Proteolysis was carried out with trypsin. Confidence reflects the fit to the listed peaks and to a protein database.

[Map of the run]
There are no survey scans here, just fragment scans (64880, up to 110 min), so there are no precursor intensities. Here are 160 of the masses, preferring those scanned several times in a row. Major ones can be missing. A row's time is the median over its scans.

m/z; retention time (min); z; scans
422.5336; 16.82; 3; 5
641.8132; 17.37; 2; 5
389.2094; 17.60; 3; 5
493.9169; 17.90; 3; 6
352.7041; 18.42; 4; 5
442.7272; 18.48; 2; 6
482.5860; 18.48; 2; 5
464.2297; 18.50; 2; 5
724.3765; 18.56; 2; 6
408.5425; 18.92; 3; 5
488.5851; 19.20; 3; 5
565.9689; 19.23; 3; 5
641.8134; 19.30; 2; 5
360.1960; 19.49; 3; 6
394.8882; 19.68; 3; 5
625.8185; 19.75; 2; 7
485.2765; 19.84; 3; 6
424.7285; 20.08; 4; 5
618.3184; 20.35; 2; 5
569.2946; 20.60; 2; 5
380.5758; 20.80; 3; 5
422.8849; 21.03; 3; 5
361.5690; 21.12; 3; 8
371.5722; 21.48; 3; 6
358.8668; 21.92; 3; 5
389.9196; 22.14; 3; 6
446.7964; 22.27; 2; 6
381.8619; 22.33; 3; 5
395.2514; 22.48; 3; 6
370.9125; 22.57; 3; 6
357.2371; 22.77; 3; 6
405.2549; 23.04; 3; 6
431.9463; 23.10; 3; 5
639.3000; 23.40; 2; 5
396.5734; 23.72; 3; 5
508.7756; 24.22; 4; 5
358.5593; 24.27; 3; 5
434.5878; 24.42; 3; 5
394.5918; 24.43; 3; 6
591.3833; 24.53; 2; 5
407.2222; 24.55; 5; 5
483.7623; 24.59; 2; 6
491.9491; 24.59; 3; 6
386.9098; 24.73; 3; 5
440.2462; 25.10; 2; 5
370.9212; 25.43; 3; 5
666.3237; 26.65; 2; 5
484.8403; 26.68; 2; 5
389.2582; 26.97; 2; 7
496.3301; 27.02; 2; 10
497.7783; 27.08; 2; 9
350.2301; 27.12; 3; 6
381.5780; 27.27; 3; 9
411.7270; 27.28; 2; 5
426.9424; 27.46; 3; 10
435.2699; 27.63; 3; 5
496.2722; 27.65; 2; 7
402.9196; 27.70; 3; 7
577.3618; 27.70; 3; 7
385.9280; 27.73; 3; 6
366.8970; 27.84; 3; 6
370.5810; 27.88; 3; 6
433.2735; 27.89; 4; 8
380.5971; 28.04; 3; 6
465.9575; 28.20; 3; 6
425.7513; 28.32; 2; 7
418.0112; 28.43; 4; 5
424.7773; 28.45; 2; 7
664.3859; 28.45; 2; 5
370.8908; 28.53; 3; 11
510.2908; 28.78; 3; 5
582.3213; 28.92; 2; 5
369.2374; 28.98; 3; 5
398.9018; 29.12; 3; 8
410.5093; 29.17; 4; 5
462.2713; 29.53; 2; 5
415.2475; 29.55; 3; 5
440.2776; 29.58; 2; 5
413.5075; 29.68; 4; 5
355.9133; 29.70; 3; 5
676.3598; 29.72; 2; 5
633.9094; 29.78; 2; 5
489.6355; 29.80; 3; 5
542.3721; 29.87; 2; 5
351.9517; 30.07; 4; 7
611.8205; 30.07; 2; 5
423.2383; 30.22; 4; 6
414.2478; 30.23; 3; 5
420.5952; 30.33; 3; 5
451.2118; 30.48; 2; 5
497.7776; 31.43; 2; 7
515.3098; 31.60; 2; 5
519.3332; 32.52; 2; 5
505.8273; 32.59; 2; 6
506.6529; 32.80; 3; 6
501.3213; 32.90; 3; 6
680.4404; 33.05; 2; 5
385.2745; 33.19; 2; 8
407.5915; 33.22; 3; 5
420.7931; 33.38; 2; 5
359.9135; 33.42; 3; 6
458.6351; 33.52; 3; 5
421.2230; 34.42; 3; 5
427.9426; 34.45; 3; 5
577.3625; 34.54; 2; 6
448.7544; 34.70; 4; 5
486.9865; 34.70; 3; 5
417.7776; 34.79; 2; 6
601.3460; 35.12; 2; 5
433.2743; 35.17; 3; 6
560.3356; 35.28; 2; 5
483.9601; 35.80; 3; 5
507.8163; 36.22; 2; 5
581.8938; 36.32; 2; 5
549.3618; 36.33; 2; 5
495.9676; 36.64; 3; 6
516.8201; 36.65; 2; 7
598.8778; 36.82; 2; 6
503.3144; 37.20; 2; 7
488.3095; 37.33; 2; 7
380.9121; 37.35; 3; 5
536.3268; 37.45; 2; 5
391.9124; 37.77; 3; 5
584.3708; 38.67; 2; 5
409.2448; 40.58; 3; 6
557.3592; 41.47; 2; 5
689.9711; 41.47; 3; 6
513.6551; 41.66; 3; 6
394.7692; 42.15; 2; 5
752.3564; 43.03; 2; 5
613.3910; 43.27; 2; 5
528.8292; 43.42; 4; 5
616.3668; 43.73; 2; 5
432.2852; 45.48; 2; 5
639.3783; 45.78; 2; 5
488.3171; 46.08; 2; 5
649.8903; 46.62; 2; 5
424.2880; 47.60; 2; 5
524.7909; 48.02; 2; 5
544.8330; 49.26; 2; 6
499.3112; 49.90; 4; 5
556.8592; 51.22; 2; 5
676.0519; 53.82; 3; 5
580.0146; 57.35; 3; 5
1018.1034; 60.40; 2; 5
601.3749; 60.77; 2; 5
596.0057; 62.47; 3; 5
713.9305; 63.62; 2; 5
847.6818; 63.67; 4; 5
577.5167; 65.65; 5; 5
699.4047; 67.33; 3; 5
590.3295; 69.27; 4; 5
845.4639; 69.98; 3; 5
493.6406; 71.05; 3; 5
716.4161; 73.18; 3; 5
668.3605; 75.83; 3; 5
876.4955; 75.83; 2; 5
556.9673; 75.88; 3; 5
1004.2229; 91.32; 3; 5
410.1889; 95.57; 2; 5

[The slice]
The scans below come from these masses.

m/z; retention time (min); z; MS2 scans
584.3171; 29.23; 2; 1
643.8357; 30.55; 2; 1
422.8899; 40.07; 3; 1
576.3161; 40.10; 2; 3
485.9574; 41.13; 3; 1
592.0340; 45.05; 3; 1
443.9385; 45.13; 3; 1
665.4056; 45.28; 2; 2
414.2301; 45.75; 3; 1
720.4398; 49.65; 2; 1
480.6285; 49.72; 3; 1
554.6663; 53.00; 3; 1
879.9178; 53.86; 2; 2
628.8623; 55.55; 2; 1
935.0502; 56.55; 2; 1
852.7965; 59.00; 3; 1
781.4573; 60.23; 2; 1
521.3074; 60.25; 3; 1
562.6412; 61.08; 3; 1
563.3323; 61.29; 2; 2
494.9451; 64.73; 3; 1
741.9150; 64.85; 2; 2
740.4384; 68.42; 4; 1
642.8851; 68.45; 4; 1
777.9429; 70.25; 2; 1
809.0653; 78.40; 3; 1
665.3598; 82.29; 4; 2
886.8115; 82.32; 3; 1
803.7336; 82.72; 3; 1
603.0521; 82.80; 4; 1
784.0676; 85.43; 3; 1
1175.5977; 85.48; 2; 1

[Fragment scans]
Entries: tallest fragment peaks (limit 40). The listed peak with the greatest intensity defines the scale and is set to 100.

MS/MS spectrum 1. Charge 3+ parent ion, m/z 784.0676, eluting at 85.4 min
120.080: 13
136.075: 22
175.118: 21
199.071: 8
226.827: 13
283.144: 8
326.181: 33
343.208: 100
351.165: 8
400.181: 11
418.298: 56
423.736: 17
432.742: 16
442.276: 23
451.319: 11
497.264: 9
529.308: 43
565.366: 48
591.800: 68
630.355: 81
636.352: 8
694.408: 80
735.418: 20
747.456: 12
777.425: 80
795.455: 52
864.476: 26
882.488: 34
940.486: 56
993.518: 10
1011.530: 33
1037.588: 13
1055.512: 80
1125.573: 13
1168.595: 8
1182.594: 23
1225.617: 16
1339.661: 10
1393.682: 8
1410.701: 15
Peaks accounted for: y(3) = 343.208 | y(6) = 630.355 | b(3) = 694.408 | y(9) = 1055.512 | y(7) = 777.425 | y(8) = 940.486 | b(1) = 418.298 | b(4) = 795.455 | b(2) = 565.366 | y(5) = 529.308 | b(5) = 882.488 | b(6) = 1011.530 | y(3)-NH3 = 326.181 | b(5)-H2O = 864.476 | b(8) = 1182.594 | y(4) = 442.276 | immonium Y = 136.075 | y(1) = 175.118 | y(11) = 1225.617 | b(10) = 1410.701 | immonium F = 120.080 | b(7) = 1125.573 | int. NGLD = 400.181 | b(6)-H2O = 993.518 | y(12) = 1339.661 | y(10) = 1168.595 | b(10)-NH3 = 1393.682
Best match: (tmtpro)-LFETSENGLDYFTSVPAR [0.99]

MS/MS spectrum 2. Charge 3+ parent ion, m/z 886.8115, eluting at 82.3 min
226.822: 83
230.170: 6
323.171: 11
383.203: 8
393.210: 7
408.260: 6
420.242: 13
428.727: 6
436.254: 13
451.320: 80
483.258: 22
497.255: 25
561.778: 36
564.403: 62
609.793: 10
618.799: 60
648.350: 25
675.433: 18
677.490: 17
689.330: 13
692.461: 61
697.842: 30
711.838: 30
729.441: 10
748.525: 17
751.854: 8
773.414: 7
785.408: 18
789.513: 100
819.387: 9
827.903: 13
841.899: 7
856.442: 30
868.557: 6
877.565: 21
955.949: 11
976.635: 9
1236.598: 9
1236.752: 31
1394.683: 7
Peaks accounted for: y(1) = 451.320 | y(2) = 564.403 | b(8)^2+ = 618.799 | b(7)^2+ = 561.778 | y(8) = 1236.752 | b(5) = 856.442 | b(9)^2+ = 711.838 | b(6)^2+ = 497.255 | b(3) = 648.350 | y(5) = 877.565 | b(4) = 785.408 | y(4) = 748.525 | y(3) = 677.490 | b(1) = 420.242 | b(13)^2+ = 955.949 | b(8)-H2O^2+ = 609.793 | b(8) = 1236.598 | y(6) = 976.635 | b(10)-NH3^2+ = 751.854 | b(4)^2+ = 393.210 | b(11)^2+ = 841.899 | b(5)^2+ = 428.727
Best match: (tmtpro)-DLDHAHENWPYVEALLK(tmtpro) [0.99]

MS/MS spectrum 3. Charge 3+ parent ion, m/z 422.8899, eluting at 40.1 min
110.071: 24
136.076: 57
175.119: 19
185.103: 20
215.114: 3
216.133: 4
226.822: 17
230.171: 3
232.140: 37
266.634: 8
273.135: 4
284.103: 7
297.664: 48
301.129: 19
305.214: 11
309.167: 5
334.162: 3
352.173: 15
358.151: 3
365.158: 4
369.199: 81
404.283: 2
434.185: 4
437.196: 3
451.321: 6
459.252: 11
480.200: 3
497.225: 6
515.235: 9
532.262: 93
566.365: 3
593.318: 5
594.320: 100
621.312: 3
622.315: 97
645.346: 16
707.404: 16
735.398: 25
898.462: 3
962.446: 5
Peaks accounted for: a(3) = 594.320 | b(3) = 622.315 | y(4) = 532.262 | y(3) = 369.199 | immonium Y = 136.076 | y(2) = 232.140 | b(4) = 735.398 | immonium H = 110.071 | y(3)^2+ = 185.103 | y(1) = 175.119 | int. YH = 301.129 | y(5) = 645.346 | a(4) = 707.404 | y(3)-NH3 = 352.173 | b(2) = 459.252 | whole tag = 305.214 | y(4)-NH3 = 515.235 | y(4)^2+ = 266.634 | int. YH-CO = 273.135 | y(2)-NH3 = 215.114 | b(5) = 898.462 | int. YHG = 358.151
Best match: (tmtpro)-N(-nh3)GYLYHGR [0.75]

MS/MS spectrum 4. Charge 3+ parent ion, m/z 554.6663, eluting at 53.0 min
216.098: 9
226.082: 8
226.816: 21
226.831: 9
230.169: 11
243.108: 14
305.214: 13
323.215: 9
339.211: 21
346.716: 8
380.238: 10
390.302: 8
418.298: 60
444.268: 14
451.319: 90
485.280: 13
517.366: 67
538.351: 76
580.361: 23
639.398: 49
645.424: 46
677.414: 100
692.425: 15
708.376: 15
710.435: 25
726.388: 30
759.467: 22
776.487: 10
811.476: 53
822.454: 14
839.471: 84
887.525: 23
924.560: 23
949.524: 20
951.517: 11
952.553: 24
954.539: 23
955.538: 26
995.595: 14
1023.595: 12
Peaks accounted for: y(1) = 451.319 | b(8) = 839.471 | y(2) = 538.351 | a(8) = 811.476 | y(3) = 639.398 | b(7) = 726.388 | y(4) = 710.435 | b(9) = 952.553 | a(9) = 924.560 | y(4)-H2O = 692.425 | b(7)-H2O = 708.376 | a(10) = 995.595 | whole tag = 305.214 | b(4) = 485.280 | b(10) = 1023.595 | b(2) = 216.098 | y(4)-H2O^2+ = 346.716
Best match: NTIRPGSLLATSK(tmtpro) [0.99]

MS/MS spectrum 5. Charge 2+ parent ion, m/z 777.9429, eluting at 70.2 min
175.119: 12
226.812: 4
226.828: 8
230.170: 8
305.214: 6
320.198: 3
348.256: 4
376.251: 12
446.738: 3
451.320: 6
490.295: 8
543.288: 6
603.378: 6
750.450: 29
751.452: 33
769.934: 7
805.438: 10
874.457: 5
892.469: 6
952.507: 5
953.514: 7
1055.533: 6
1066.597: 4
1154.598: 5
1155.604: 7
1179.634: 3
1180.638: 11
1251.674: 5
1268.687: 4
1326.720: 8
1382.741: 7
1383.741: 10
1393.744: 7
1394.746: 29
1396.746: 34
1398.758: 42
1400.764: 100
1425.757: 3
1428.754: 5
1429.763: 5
Peaks accounted for: y(6) = 750.450 | y(1) = 175.119 | b(1) = 376.251 | b(5) = 805.438 | b(2) = 490.295 | b(8) isotope = 1155.604 | b(7) = 1055.533 | b(6) = 892.469 | b(3) = 603.378 | whole tag = 305.214 | b(8) = 1154.598 | y(8) = 952.507 | b(6)-H2O = 874.457 | a(1) = 348.256 | y(10) = 1179.634
Best match: (tmtpro)-ANISDSYVLLR [0.99]

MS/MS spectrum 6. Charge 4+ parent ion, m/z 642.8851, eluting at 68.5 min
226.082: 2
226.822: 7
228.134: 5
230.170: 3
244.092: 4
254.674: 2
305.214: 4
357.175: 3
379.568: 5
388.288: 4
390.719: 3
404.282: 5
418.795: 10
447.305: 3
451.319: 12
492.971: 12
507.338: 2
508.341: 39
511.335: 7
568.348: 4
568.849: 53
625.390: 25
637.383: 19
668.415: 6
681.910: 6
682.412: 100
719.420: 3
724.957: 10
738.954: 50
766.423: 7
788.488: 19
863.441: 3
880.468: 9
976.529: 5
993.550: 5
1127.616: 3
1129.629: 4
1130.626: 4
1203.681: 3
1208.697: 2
Peaks accounted for: b(7)^2+ = 682.412 | b(5)^2+ = 568.849 | b(8)^2+ = 738.954 | y(2) = 508.341 | b(6)^2+ = 625.390 | y(3) = 637.383 | b(9)^2+ = 788.488 | y(1) = 451.319 | b(2)^2+ = 418.795 | y(5) = 880.468 | y(4) = 766.423 | b(4)^2+ = 511.335 | y(6) = 993.550 | int. IN = 228.134 | y(6)-NH3 = 976.529 | b(1) = 404.282 | int. QD = 244.092 | whole tag = 305.214 | y(5)-NH3 = 863.441 | b(3)^2+ = 447.305 | int. QDI = 357.175 | y(2)^2+ = 254.674
Best match: (tmtpro)-VK(tmtpro)GQDINLVLNEEGK(tmtpro) [0.99]

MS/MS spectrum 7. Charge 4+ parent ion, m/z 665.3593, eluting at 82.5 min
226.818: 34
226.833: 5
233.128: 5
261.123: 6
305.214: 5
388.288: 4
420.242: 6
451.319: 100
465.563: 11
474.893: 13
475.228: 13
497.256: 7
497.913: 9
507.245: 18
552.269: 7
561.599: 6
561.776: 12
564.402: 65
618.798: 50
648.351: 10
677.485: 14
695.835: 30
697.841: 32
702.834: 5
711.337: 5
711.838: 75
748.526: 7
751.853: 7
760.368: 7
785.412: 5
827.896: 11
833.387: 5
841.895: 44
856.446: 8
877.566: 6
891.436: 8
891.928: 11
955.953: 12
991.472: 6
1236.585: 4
The same neutral mass as scan 2, at another charge and at about the same time. Recurring here: that scan's b(9)^2+, b(11)^2+, b(13)^2+, y(1), y(2), y(3), y(4) and y(5).
Peaks accounted for: y(1) = 451.319 | b(9)^2+ = 711.838 | y(2) = 564.402 | b(8)^2+ = 618.798 | b(11)^2+ = 841.895 | b(10)^3+ = 507.245 | y(3) = 677.485 | b(9)^3+ isotope = 475.228 | b(9)^3+ = 474.893 | b(7)^2+ = 561.776 | b(13)^2+ = 955.953 | b(3) = 648.351 | b(5) = 856.446 | b(12)^2+ = 891.436 | b(10)^2+ = 760.368 | b(10)-NH3^2+ = 751.853 | y(4) = 748.526 | b(6)^2+ = 497.256 | int. PY = 261.123 | b(1) = 420.242 | y(5) = 877.566 | b(11)^3+ = 561.599 | b(14)^2+ = 991.472 | b(11)-NH3^2+ = 833.387 | b(9)-H2O^2+ = 702.834 | b(4) = 785.412 | int. PY-CO = 233.128 | whole tag = 305.214 | b(8) = 1236.585
Best match: (tmtpro)-DLDHAHENWPYVEALLK(tmtpro) [0.99]

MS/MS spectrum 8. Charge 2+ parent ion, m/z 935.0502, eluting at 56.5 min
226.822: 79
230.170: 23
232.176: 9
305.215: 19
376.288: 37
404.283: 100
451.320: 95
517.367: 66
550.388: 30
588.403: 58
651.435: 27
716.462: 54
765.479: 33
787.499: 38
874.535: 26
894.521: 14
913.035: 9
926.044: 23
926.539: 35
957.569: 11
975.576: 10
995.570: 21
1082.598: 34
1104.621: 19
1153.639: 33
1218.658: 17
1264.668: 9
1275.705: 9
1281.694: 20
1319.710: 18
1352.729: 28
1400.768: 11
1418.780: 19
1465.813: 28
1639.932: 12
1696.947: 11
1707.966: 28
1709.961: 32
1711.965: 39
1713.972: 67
Peaks accounted for: b(1) = 404.283 | y(1) = 451.320 | b(2) = 517.367 | b(3) = 588.403 | b(4) = 716.462 | b(5) = 787.499 | a(1) = 376.288 | precursor-NH3^2+ = 926.539 | y(7) = 1082.598 | y(4) = 765.479 | y(8) = 1153.639 | y(2) = 550.388 | y(11) = 1465.813 | y(10) = 1352.729 | y(3) = 651.435 | b(6) = 874.535 | precursor-H2O^2+ = 926.044 | y(6) = 995.570 | y(9) = 1281.694 | whole tag = 305.215 | b(8) = 1104.621 | b(11) = 1418.780 | b(10) = 1319.710 | b(9) = 1218.658 | y(5) = 894.521 | b(11)-H2O = 1400.768 | b(7)-H2O = 957.569 | b(7) = 975.576 | y(9)-NH3 = 1264.668
Best match: (tmtpro)-VLAQASTENTVK(tmtpro) [0.99]

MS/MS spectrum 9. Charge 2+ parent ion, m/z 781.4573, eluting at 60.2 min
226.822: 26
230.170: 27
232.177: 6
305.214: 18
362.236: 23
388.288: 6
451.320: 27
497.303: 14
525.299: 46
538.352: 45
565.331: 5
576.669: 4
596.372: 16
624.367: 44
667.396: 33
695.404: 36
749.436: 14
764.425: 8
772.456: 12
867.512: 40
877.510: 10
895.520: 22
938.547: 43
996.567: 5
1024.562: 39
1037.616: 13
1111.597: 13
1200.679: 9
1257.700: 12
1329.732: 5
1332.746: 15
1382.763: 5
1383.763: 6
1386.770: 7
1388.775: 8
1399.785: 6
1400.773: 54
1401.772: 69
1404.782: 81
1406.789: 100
Peaks accounted for: b(2) = 525.299 | y(2) = 538.352 | b(3) = 624.367 | y(6) = 938.547 | y(5) = 867.512 | b(7) = 1024.562 | b(4) = 695.404 | y(3) = 667.396 | y(1) = 451.320 | b(1) = 362.236 | b(6) = 895.520 | whole tag = 305.214 | a(3) = 596.372 | a(2) = 497.303 | y(7) = 1037.616 | b(8) = 1111.597 | precursor-H2O^2+ = 772.456 | b(6)-H2O = 877.510 | y(8) = 1200.679 | b(5)-H2O = 764.425 | a(7) = 996.567
Best match: (tmtpro)-GYVASLESK(tmtpro) [0.99]

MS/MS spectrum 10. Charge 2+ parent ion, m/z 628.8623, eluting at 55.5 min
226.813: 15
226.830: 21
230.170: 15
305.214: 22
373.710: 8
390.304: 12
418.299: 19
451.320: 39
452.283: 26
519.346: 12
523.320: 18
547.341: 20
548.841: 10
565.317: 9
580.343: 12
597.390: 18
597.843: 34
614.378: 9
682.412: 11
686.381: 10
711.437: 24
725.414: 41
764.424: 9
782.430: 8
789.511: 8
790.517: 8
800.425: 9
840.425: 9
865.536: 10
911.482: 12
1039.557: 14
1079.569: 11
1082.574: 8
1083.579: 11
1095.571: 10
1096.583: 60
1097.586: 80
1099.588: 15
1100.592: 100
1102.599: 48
Peaks accounted for: whole tag = 305.214 | b(1) = 418.299 | a(1) = 390.304 | b(2) = 519.346 | b(3) = 682.412
Best match: (tmtpro)-ITYISAER [0.85]

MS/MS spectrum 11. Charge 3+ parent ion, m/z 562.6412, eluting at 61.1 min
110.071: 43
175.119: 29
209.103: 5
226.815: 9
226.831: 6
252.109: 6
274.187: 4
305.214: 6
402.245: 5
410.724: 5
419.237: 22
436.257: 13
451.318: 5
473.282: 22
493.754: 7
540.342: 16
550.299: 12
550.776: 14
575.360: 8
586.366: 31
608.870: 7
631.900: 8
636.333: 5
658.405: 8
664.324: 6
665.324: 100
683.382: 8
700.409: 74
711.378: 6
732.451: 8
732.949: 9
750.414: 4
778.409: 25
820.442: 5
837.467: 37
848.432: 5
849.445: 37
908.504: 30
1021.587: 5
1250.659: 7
Peaks accounted for: b(3) = 665.324 | y(6) = 700.409 | immonium H = 110.071 | b(5) = 849.445 | y(7) = 837.467 | y(5) = 586.366 | y(8) = 908.504 | y(1) = 175.119 | b(4) = 778.409 | y(7)^2+ = 419.237 | y(4) = 473.282 | b(7)^2+ = 550.776 | b(1) = 436.257 | b(2) = 550.299 | y(6)-NH3 = 683.382 | b(6)^2+ = 493.754 | y(11) = 1250.659 | int. HN = 252.109 | whole tag = 305.214 | y(9) = 1021.587 | y(3) = 402.245 | y(7)-NH3 = 820.442 | y(7)-NH3^2+ = 410.724 | int. AH = 209.103 | y(2) = 274.187 | a(4) = 750.414
Best match: (tmtpro)-MNDIAHNLAQVR [0.99]

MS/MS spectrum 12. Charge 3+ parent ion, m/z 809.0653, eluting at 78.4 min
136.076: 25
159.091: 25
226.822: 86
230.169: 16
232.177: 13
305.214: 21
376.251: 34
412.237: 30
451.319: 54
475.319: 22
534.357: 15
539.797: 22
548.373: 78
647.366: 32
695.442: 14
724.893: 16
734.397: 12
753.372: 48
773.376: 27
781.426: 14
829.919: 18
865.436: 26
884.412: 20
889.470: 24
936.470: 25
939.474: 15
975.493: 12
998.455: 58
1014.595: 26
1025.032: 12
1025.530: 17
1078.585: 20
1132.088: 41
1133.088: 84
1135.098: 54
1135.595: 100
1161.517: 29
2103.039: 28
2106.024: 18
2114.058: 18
Peaks accounted for: b(6) = 998.455 | y(1) = 451.319 | b(4) = 753.372 | b(1) = 376.251 | y(4)^2+ = 412.237 | b(7) = 1161.517 | y(7)-CH4SO = 1014.595 | immonium Y = 136.076 | immonium W = 159.091 | y(7)^2+ = 539.797 | whole tag = 305.214 | b(5) = 884.412 | y(7) = 1078.585 | y(2)-CH4SO = 534.357
Best match: (tmtpro)-ADFDMNYWPTGPQM(ox)K(tmtpro) [0.99]

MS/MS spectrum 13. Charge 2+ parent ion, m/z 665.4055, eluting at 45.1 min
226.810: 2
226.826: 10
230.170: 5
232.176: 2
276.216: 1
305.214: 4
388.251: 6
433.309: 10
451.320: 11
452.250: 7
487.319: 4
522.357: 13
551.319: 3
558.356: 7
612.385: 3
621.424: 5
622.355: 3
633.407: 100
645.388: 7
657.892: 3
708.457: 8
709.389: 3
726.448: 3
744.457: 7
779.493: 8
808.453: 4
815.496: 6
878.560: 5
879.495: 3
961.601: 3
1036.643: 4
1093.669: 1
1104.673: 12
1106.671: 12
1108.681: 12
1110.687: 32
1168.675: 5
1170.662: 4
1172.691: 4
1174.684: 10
Peaks accounted for: precursor-CH4SO^2+ = 633.407 | y(2) = 522.357 | y(1) = 451.320 | y(1)-H2O = 433.309 | y(4) = 708.457 | y(5) = 779.493 | b(5)-CH4SO = 744.457 | b(3)-CH4SO = 558.356 | b(1) = 452.250 | b(4)-CH4SO = 645.388 | b(6)-CH4SO = 815.496 | y(6) = 878.560 | y(3) = 621.424 | b(2)-CH4SO = 487.319 | b(5) = 808.453 | whole tag = 305.214 | b(2) = 551.319 | b(4) = 709.389 | b(3) = 622.355 | b(6) = 879.495
Best match: (tmtpro)-M(ox)VASVAK(tmtpro) [0.99]

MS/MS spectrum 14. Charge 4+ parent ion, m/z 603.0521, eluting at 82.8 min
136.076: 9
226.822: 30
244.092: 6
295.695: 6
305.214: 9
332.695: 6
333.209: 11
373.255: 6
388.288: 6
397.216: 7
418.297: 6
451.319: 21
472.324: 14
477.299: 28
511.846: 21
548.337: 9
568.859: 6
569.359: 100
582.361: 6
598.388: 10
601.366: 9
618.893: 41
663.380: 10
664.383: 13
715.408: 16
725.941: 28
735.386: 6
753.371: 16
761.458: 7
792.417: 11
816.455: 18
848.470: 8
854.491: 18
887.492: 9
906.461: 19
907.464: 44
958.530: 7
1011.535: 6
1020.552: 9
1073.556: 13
Peaks accounted for: y(1) = 451.319 | b(4) = 753.371 | whole tag = 305.214 | immonium Y = 136.076 | y(2) = 582.361
Best match: (tmtpro)-ADFDMNYWPTGPQMK(tmtpro) [0.60]
Probable co-eluting peptide: (tmtpro)-TALK(tmtpro)DVVDAATNEVVVR/4 at m/z 602.85, with y(3) = 373.255 | y(4) = 472.324 | b(2) = 477.299 | y(5) = 601.366 | y(6) = 715.408 | y(7) = 816.455 | y(8) = 887.492 | y(9) = 958.530 | y(10) = 1073.556

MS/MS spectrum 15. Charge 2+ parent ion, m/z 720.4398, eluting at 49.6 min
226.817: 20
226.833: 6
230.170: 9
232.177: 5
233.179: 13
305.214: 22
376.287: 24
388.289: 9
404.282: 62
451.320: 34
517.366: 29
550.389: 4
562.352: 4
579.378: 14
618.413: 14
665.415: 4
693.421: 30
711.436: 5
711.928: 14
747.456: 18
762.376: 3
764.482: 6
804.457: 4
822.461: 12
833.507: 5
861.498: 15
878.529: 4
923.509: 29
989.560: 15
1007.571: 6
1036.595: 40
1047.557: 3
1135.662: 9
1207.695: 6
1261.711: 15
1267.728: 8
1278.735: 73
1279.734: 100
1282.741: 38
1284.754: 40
Peaks accounted for: b(1) = 404.282 | y(6) = 1036.595 | y(1) = 451.320 | y(3) = 693.421 | y(5) = 923.509 | b(2) = 517.366 | a(1) = 376.287 | whole tag = 305.214 | b(4) = 747.456 | b(5) = 861.498 | b(6) = 989.560 | b(3) = 618.413 | y(2) = 579.378 | precursor-NH3^2+ = 711.928 | y(4) = 822.461 | precursor-H2O^2+ = 711.436 | a(5) = 833.507 | y(4)-H2O = 804.457 | y(2)-NH3 = 562.352
Best match: (tmtpro)-VLTENQK(tmtpro) [0.99]

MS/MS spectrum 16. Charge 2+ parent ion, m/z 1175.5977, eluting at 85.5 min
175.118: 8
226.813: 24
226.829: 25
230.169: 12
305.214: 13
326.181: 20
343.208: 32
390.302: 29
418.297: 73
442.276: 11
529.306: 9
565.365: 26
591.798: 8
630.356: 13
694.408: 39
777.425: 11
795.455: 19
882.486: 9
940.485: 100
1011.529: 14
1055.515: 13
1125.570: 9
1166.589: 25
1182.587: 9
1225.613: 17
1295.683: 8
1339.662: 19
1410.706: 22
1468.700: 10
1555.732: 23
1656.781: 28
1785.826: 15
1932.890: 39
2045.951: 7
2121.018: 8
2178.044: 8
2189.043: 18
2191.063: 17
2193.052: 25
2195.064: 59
The same neutral mass as scan 1, at another charge and at about the same time. Recurring here: that scan's y(4), y(5), y(6), y(7), y(8), y(9), y(11) and y(12).
Peaks accounted for: y(8) = 940.485 | b(1) = 418.297 | y(17) = 1932.890 | b(3) = 694.408 | y(3) = 343.208 | a(1) = 390.302 | y(15) = 1656.781 | b(2) = 565.365 | precursor-H2O^2+ = 1166.589 | y(14) = 1555.732 | b(10) = 1410.706 | y(3)-NH3 = 326.181 | y(12) = 1339.662 | b(4) = 795.455 | y(11) = 1225.613 | y(16) = 1785.826 | b(6) = 1011.529 | y(6) = 630.356 | whole tag = 305.214 | y(9) = 1055.515 | y(7) = 777.425 | y(4) = 442.276 | y(13) = 1468.700 | b(8) = 1182.587 | b(5) = 882.486 | y(5) = 529.306 | b(7) = 1125.570 | y(1) = 175.118 | b(9) = 1295.683
Best match: (tmtpro)-LFETSENGLDYFTSVPAR [0.99]

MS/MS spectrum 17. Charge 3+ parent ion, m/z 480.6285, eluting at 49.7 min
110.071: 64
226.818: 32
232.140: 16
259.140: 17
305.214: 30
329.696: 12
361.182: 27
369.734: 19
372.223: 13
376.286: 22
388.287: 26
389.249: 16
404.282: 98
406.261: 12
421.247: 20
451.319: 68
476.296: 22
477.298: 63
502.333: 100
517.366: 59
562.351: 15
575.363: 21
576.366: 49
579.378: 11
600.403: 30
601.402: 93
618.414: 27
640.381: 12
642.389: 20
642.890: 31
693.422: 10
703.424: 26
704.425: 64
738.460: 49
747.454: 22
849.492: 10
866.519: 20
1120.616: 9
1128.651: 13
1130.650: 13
The same neutral mass as scan 15, in a different charge state and at about the same time. Shared peaks include that scan's b(1), b(2), b(3), b(4), y(1), y(2) and y(3).
Peaks accounted for: b(1) = 404.282 | y(1) = 451.319 | b(2) = 517.366 | whole tag = 305.214 | b(3)-H2O = 600.403 | b(3) = 618.414 | b(4) = 747.454 | a(1) = 376.286 | y(2)-NH3 = 562.351 | y(2) = 579.378 | y(3) = 693.422
Best match: (tmtpro)-VLTENQK(tmtpro) [0.99]
Probable co-eluting peptide: (tmtpro)-TAVQHVILTR/3 at m/z 481.30, with y(3) = 389.249 | b(2) = 477.298 | y(4) = 502.333 | b(3) = 576.366 | y(5) = 601.402 | b(4) = 704.425 | y(6) = 738.460 | y(7) = 866.519

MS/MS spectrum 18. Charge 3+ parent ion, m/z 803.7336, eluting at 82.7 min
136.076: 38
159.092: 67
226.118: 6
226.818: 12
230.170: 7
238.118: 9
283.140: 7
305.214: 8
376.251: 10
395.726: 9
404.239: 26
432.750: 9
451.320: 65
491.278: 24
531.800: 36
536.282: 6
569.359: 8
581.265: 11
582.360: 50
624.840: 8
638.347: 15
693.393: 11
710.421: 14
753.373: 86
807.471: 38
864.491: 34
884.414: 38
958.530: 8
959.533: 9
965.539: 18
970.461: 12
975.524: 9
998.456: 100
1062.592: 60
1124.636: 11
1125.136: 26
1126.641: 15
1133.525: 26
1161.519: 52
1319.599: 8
Compared with scan 12, the neutral mass is about 16.00 Da lighter. Recurring here: that scan's b(1), b(4), b(5), b(6), b(7) and y(1). Moved by the same mass, divided by the ion's charge: scan 12's y(4)^2+ to 404.239, y(7) to 1062.592, y(7)^2+ to 531.800.
Peaks accounted for: b(6) = 998.456 | b(4) = 753.373 | immonium W = 159.092 | y(1) = 451.320 | y(7) = 1062.592 | b(7) = 1161.519 | y(2) = 582.360 | y(4) = 807.471 | immonium Y = 136.076 | b(5) = 884.414 | y(7)^2+ = 531.800 | y(5) = 864.491 | a(7) = 1133.525 | y(4)^2+ = 404.239 | b(2) = 491.278 | y(6) = 965.539 | b(3) = 638.347 | y(3) = 710.421 | a(6) = 970.461 | y(3)-NH3 = 693.393 | b(1) = 376.251 | y(4)-NH3^2+ = 395.726 | y(5)^2+ = 432.750 | whole tag = 305.214 | y(8)^2+ = 624.840 | int. GPQ = 283.140 | int. PQ = 226.118
Best match: (tmtpro)-ADFDMNYWPTGPQMK(tmtpro) [0.99]

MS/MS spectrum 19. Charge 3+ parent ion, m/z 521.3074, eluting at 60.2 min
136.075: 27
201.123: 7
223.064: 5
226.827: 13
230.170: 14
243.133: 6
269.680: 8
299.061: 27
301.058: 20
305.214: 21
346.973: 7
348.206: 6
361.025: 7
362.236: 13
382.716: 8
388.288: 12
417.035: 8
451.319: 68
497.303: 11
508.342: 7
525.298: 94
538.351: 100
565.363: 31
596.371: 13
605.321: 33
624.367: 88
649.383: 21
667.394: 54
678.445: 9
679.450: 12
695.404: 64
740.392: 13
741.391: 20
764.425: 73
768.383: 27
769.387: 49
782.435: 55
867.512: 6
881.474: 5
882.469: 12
The same neutral mass as scan 9, in a different charge state and at about the same time. Recurring here: that scan's b(1), b(2), b(3), b(4), y(1), y(2), y(3) and y(5).
Peaks accounted for: y(2) = 538.351 | b(2) = 525.298 | b(3) = 624.367 | b(5)-H2O = 764.425 | y(1) = 451.319 | b(4) = 695.404 | b(5) = 782.435 | y(3) = 667.394 | immonium Y = 136.075 | y(3)-H2O = 649.383 | whole tag = 305.214 | a(3) = 596.371 | b(1) = 362.236 | a(2) = 497.303 | y(2)^2+ = 269.680 | int. SL = 201.123 | y(5) = 867.512 | int. LE = 243.133
Best match: (tmtpro)-GYVASLESK(tmtpro) [0.99]
Probable co-eluting peptide: (tmtpro)-GEGGYLLNK(tmtpro)/3 at m/z 520.31, with y(2) = 565.363 | b(4) = 605.321 | y(3) = 678.445 | b(5) = 768.383 | b(6) = 881.474

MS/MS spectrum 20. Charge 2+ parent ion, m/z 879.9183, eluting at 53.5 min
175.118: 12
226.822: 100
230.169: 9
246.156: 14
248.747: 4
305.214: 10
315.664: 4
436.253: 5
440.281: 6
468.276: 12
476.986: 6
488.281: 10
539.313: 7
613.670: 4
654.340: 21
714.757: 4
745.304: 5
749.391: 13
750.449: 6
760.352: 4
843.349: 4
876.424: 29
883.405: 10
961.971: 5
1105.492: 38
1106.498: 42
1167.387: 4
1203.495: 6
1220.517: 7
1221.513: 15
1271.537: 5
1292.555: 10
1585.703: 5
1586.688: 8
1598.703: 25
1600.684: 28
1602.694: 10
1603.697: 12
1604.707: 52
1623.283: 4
Peaks accounted for: y(9) isotope = 1106.498 | y(9) = 1105.492 | y(7) = 876.424 | b(3) = 654.340 | y(2) = 246.156 | b(1) = 468.276 | y(1) = 175.118 | whole tag = 305.214 | b(5) = 883.405 | y(4) = 488.281 | y(10) = 1220.517 | b(2) = 539.313 | y(10)-NH3 = 1203.495 | a(1) = 440.281
Best match: (tmtpro)-YAN(deam)NDMQELEAR [0.99]

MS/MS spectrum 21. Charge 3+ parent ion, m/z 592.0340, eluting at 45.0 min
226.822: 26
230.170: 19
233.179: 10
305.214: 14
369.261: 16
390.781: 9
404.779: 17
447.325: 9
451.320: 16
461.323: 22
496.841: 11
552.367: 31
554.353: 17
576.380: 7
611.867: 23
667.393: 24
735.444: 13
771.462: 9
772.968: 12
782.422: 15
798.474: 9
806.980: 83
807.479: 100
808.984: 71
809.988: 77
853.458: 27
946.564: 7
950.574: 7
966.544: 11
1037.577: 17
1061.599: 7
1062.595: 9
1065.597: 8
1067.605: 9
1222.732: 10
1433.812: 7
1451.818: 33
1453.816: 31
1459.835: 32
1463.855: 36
Peaks accounted for: y(2) = 552.367 | y(5) = 853.458 | y(3) = 667.393 | b(6)^2+ = 611.867 | b(3)^2+ = 461.323 | y(7) = 1037.577 | b(2)^2+ = 404.779 | b(5)^2+ = 554.353 | y(1) = 451.320 | b(1)^2+ = 369.261 | y(4) = 782.422 | whole tag = 305.214 | b(4)^2+ = 496.841 | y(6) = 966.544 | b(6) = 1222.732
Best match: (tmtpro)-K(tmtpro)AIADDTK(tmtpro) [0.99]

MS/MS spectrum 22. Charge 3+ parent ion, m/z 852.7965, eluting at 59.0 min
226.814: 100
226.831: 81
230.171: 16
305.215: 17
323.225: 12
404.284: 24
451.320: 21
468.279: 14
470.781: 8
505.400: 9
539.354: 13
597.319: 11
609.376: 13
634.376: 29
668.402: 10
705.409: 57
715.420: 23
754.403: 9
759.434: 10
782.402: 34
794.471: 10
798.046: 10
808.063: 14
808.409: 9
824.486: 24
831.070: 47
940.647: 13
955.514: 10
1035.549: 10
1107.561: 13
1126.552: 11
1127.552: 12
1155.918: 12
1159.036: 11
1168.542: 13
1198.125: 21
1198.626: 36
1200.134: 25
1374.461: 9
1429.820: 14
Peaks accounted for: b(4) = 782.402 | y(7)^2+ = 715.420 | y(1) = 451.320 | whole tag = 305.215 | y(7) = 1429.820 | b(1) = 468.279 | y(3) = 940.647 | y(5)^2+ = 609.376 | b(7) isotope = 1127.552 | b(7) = 1126.552 | b(2) = 597.319 | y(13)-H2O^2+ = 1035.549 | a(4) = 754.403
Best match: (tmtpro)-YEGQAWSPDNYGK(tmtpro)K(tmtpro) as its M+1 isotope [0.99]

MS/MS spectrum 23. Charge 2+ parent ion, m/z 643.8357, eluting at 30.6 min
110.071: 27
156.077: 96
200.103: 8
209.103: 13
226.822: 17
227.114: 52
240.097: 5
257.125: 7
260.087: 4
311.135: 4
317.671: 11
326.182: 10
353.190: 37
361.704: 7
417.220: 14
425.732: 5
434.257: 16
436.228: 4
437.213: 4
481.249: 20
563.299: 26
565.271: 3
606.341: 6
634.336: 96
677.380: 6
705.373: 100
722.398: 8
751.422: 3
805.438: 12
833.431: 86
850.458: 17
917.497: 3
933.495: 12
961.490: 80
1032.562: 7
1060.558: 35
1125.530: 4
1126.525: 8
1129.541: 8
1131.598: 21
Peaks accounted for: b(4) = 705.373 | b(3) = 634.336 | y(1) = 156.077 | b(5) = 833.431 | b(6) = 961.490 | y(2) = 227.114 | b(7) = 1060.558 | immonium H = 110.071 | b(2) = 563.299 | b(8) = 1131.598 | b(1) = 434.257 | y(2)-H2O = 209.103 | a(5) = 805.438 | a(6) = 933.495 | y(3) = 326.182 | int. AQ = 200.103 | int. QQ = 257.125 | a(7) = 1032.562 | a(4) = 677.380 | a(3) = 606.341 | y(4)-NH3 = 437.213 | y(4)-H2O = 436.228 | y(5)-NH3 = 565.271
Best match: (tmtpro)-EEAAQQVAH [0.99]

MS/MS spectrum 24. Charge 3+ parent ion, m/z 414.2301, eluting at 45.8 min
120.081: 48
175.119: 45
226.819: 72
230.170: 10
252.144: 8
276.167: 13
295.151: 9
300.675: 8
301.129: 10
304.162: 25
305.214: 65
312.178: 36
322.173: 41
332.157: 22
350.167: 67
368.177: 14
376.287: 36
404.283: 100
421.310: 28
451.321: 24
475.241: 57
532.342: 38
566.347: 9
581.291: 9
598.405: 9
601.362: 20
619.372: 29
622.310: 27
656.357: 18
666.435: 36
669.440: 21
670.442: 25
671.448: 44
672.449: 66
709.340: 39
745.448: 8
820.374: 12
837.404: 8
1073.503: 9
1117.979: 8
Peaks accounted for: b(1) = 404.283 | whole tag = 305.214 | y(3) = 475.241 | immonium F = 120.081 | y(1) = 175.119 | y(5) = 709.340 | b(2) = 532.342 | a(1) = 376.287 | y(2) = 312.178 | b(3) = 619.372 | y(4) = 622.310 | b(3)-H2O = 601.362 | y(6)-NH3 = 820.374 | int. YH = 301.129 | y(2)-NH3 = 295.151 | y(6) = 837.404
Best match: (tmtpro)-VQSFYHR [0.99]

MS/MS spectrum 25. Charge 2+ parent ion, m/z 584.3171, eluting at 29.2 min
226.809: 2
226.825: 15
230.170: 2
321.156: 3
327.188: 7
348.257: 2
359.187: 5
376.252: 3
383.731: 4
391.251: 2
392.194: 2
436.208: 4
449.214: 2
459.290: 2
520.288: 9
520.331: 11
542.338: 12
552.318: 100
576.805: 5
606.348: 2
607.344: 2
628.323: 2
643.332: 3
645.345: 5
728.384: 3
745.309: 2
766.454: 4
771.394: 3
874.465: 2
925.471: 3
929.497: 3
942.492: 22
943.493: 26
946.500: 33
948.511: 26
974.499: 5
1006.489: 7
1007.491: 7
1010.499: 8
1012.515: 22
Peaks accounted for: precursor-CH4SO^2+ = 552.318 | b(4)^2+ = 359.187 | y(5) = 645.345 | b(5)-CH4SO = 766.454 | b(1) = 376.252 | y(2)-NH3 = 321.156 | y(6)-CH4SO = 728.384 | b(2)-CH4SO = 459.290 | y(5)-NH3 = 628.323 | a(1) = 348.257
Best match: (tmtpro)-AM(ox)HGLYR [0.90]

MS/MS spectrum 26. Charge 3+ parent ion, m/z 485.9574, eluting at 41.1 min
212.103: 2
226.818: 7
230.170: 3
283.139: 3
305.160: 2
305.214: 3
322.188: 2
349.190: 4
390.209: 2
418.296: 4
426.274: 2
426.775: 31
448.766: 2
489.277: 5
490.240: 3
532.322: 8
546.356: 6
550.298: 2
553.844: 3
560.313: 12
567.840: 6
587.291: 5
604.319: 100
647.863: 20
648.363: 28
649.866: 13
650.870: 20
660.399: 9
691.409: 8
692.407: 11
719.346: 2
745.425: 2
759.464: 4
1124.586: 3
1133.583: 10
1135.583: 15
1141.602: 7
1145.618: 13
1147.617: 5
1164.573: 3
Peaks accounted for: y(5) = 604.319 | b(2)^2+ = 426.775 | b(4)^2+ = 532.322 | b(5)^2+ = 567.840 | y(5)-NH3 = 587.291 | whole tag = 305.214 | int. PNA = 283.139 | y(4)-NH3 = 490.240 | int. PN = 212.103 | y(2)-NH3 = 305.160 | y(6) = 719.346 | y(2) = 322.188
Best match: (tmtpro)-K(tmtpro)DPNAFR [0.99]

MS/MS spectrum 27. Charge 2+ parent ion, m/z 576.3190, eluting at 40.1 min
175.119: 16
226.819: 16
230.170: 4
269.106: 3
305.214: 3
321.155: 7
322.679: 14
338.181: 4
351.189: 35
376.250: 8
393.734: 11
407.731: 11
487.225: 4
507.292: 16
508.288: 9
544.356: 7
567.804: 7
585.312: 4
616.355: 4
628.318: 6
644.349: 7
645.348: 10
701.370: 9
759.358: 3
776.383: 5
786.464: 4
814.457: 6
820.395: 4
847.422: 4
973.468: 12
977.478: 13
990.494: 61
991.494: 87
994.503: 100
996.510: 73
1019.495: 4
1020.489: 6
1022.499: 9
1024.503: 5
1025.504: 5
Relative to scan 25, this peptide measures about 16.00 Da lighter. The peaks in common include scan 25's b(1) and y(5). Moved by the same mass, divided by the ion's charge: that scan's b(4)^2+ to 351.189.
Peaks accounted for: b(4)^2+ = 351.189 | b(2) = 507.292 | y(1) = 175.119 | b(5)^2+ = 407.731 | y(5) = 645.348 | y(4) = 508.288 | b(4) = 701.370 | b(1) = 376.250 | precursor-NH3^2+ = 567.804 | y(2)-NH3 = 321.155 | b(3) = 644.349 | y(5)-NH3 = 628.318 | b(5) = 814.457 | y(6) = 776.383 | a(3) = 616.355 | y(2) = 338.181 | a(5) = 786.464 | whole tag = 305.214 | y(6)-NH3 = 759.358
Best match: (tmtpro)-AMHGLYR [0.99]

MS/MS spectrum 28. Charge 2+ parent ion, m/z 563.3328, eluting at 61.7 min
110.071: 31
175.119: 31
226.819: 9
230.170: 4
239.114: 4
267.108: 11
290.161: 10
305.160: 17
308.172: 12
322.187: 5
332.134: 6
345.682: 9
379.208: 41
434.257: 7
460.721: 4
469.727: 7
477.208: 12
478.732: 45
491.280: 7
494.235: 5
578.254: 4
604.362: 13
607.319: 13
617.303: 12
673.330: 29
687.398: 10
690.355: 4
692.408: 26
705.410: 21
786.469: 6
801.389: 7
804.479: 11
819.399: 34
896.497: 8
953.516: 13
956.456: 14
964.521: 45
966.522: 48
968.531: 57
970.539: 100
Peaks accounted for: y(1) = 175.119 | y(6) = 692.408 | b(4) = 705.410 | y(2)-NH3 = 305.160 | b(3) = 604.362 | b(5) = 804.479 | b(4)-H2O = 687.398 | b(2) = 491.280 | b(1) = 434.257 | b(5)-H2O = 786.469 | y(2) = 322.187
Best match: (tmtpro)-EGLTVFR [0.99]

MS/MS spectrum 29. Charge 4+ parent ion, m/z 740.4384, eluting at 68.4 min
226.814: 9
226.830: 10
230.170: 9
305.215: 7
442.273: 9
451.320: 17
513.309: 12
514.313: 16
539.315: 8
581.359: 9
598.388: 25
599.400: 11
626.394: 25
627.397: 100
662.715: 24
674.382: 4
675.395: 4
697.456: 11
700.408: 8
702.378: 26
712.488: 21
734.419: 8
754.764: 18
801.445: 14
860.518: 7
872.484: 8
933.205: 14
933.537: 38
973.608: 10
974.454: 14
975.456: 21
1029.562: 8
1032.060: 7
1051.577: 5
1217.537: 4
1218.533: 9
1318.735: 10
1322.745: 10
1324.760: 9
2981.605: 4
Peaks accounted for: y(2) = 598.388 | b(9)^3+ = 662.715 | b(11)^3+ = 754.764 | y(1) = 451.320 | y(3) = 697.456 | y(5) = 973.608 | b(7)^3+ = 581.359 | b(10)^3+ = 700.408 | y(4) = 860.518 | whole tag = 305.215 | b(3) = 675.395
Best match: (tmtpro)-QEISK(tmtpro)K(tmtpro)DEDLYVFK(tmtpro) [0.99]

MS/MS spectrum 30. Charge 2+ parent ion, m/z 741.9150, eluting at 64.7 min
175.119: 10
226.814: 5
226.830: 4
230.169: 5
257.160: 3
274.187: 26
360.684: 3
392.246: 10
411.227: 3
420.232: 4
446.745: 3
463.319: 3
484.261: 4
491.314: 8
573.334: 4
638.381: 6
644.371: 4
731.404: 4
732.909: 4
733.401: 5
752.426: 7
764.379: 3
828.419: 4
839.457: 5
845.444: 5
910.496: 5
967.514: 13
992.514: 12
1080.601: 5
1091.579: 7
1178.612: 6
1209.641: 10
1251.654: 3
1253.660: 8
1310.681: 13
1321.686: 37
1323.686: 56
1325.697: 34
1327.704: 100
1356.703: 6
Peaks accounted for: y(2) = 274.187 | b(7) = 967.514 | y(9) = 992.514 | b(1) = 392.246 | y(1) = 175.119 | b(9) = 1209.641 | b(2) = 491.314 | y(10) = 1091.579 | b(4) = 752.426 | b(3) = 638.381 | b(8) = 1080.601 | b(6) = 910.496 | precursor-NH3^2+ = 733.401 | y(8) = 845.444 | b(5) = 839.457 | precursor-H2O^2+ = 732.909 | y(5) = 573.334 | y(6) = 644.371 | y(7) = 731.404 | y(8)-NH3 = 828.419 | y(2)-NH3 = 257.160 | a(2) = 463.319
Best match: (tmtpro)-SVFNSAGLEVR [0.99]

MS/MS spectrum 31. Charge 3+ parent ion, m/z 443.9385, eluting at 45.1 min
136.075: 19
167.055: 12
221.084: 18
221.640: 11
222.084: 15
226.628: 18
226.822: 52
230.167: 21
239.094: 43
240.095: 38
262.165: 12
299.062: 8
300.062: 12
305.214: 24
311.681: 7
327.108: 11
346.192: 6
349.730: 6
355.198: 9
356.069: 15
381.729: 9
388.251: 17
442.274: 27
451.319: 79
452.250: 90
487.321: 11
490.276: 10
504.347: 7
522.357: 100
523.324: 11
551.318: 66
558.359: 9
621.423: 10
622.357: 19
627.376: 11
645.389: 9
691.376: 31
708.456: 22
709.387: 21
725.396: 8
Same neutral mass as scan 13, in a different charge state and at about the same time. Shared peaks include that scan's b(1), b(2), b(3), b(4), y(1), y(2), y(3) and y(4).
Peaks accounted for: y(2) = 522.357 | b(1) = 452.250 | y(1) = 451.319 | b(2) = 551.318 | b(4)-H2O = 691.376 | whole tag = 305.214 | y(4) = 708.456 | b(4) = 709.387 | b(3) = 622.357 | a(2) = 523.324 | b(2)-CH4SO = 487.321 | y(3) = 621.423 | b(4)-CH4SO = 645.389 | b(3)-CH4SO = 558.359 | y(2)-H2O = 504.347
Best match: (tmtpro)-M(ox)VASVAK(tmtpro) [0.99]

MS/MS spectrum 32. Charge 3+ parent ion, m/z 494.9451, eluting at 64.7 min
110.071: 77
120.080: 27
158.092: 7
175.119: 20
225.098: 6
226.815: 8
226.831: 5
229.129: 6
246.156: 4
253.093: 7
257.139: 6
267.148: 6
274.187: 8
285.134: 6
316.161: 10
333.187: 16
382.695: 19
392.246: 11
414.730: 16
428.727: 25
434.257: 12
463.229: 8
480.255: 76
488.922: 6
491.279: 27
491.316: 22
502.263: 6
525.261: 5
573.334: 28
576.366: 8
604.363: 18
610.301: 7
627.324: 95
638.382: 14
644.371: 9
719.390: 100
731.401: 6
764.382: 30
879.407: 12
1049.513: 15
The same neutral mass as scan 30, in a different charge state and at about the same time. Recurring here: that scan's b(1), b(2), b(3), y(1), y(2), y(5), y(6) and y(7).
Peaks accounted for: y(5) = 573.334 | immonium F = 120.080 | b(2) = 491.316 | y(1) = 175.119 | b(3) = 638.382 | b(1) = 392.246 | y(6) = 644.371 | y(2) = 274.187 | y(1)-NH3 = 158.092 | y(7) = 731.401
Best match: (tmtpro)-SVFNSAGLEVR [0.99]
Probable co-eluting peptide: (tmtpro)-EGLDHFFSAR/3 at m/z 494.93, with y(2) = 246.156 | y(3) = 333.187 | y(4) = 480.255 | b(2) = 491.279 | b(3) = 604.363 | y(5) = 627.324 | b(4) = 719.390 | y(6) = 764.382 | y(7) = 879.407 | y(9) = 1049.513

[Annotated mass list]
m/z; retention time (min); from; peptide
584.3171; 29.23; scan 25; (tmtpro)-AM(ox)HGLYR
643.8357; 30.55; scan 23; (tmtpro)-EEAAQQVAH
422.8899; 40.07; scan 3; (tmtpro)-N(-nh3)GYLYHGR (uncertain)
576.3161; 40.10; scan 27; (tmtpro)-AMHGLYR
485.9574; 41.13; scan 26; (tmtpro)-K(tmtpro)DPNAFR
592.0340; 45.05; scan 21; (tmtpro)-K(tmtpro)AIADDTK(tmtpro)
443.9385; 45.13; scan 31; (tmtpro)-M(ox)VASVAK(tmtpro)
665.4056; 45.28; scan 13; (tmtpro)-M(ox)VASVAK(tmtpro)
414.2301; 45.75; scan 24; (tmtpro)-VQSFYHR
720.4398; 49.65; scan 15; (tmtpro)-VLTENQK(tmtpro)
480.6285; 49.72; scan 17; (tmtpro)-VLTENQK(tmtpro)
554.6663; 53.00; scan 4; NTIRPGSLLATSK(tmtpro)
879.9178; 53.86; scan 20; (tmtpro)-YAN(deam)NDMQELEAR
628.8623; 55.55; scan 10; (tmtpro)-ITYISAER
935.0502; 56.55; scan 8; (tmtpro)-VLAQASTENTVK(tmtpro)
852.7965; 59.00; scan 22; (tmtpro)-YEGQAWSPDNYGK(tmtpro)K(tmtpro) as its M+1 isotope
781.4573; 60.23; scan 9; (tmtpro)-GYVASLESK(tmtpro)
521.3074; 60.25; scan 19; (tmtpro)-GYVASLESK(tmtpro)
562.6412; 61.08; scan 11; (tmtpro)-MNDIAHNLAQVR
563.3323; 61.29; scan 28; (tmtpro)-EGLTVFR
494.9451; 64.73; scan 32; (tmtpro)-SVFNSAGLEVR
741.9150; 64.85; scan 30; (tmtpro)-SVFNSAGLEVR
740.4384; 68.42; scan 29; (tmtpro)-QEISK(tmtpro)K(tmtpro)DEDLYVFK(tmtpro)
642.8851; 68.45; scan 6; (tmtpro)-VK(tmtpro)GQDINLVLNEEGK(tmtpro)
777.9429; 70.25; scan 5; (tmtpro)-ANISDSYVLLR
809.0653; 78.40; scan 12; (tmtpro)-ADFDMNYWPTGPQM(ox)K(tmtpro)
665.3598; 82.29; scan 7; (tmtpro)-DLDHAHENWPYVEALLK(tmtpro)
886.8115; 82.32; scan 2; (tmtpro)-DLDHAHENWPYVEALLK(tmtpro)
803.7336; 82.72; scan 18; (tmtpro)-ADFDMNYWPTGPQMK(tmtpro)
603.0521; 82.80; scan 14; (tmtpro)-ADFDMNYWPTGPQMK(tmtpro) (uncertain)
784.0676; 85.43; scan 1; (tmtpro)-LFETSENGLDYFTSVPAR
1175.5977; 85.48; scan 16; (tmtpro)-LFETSENGLDYFTSVPAR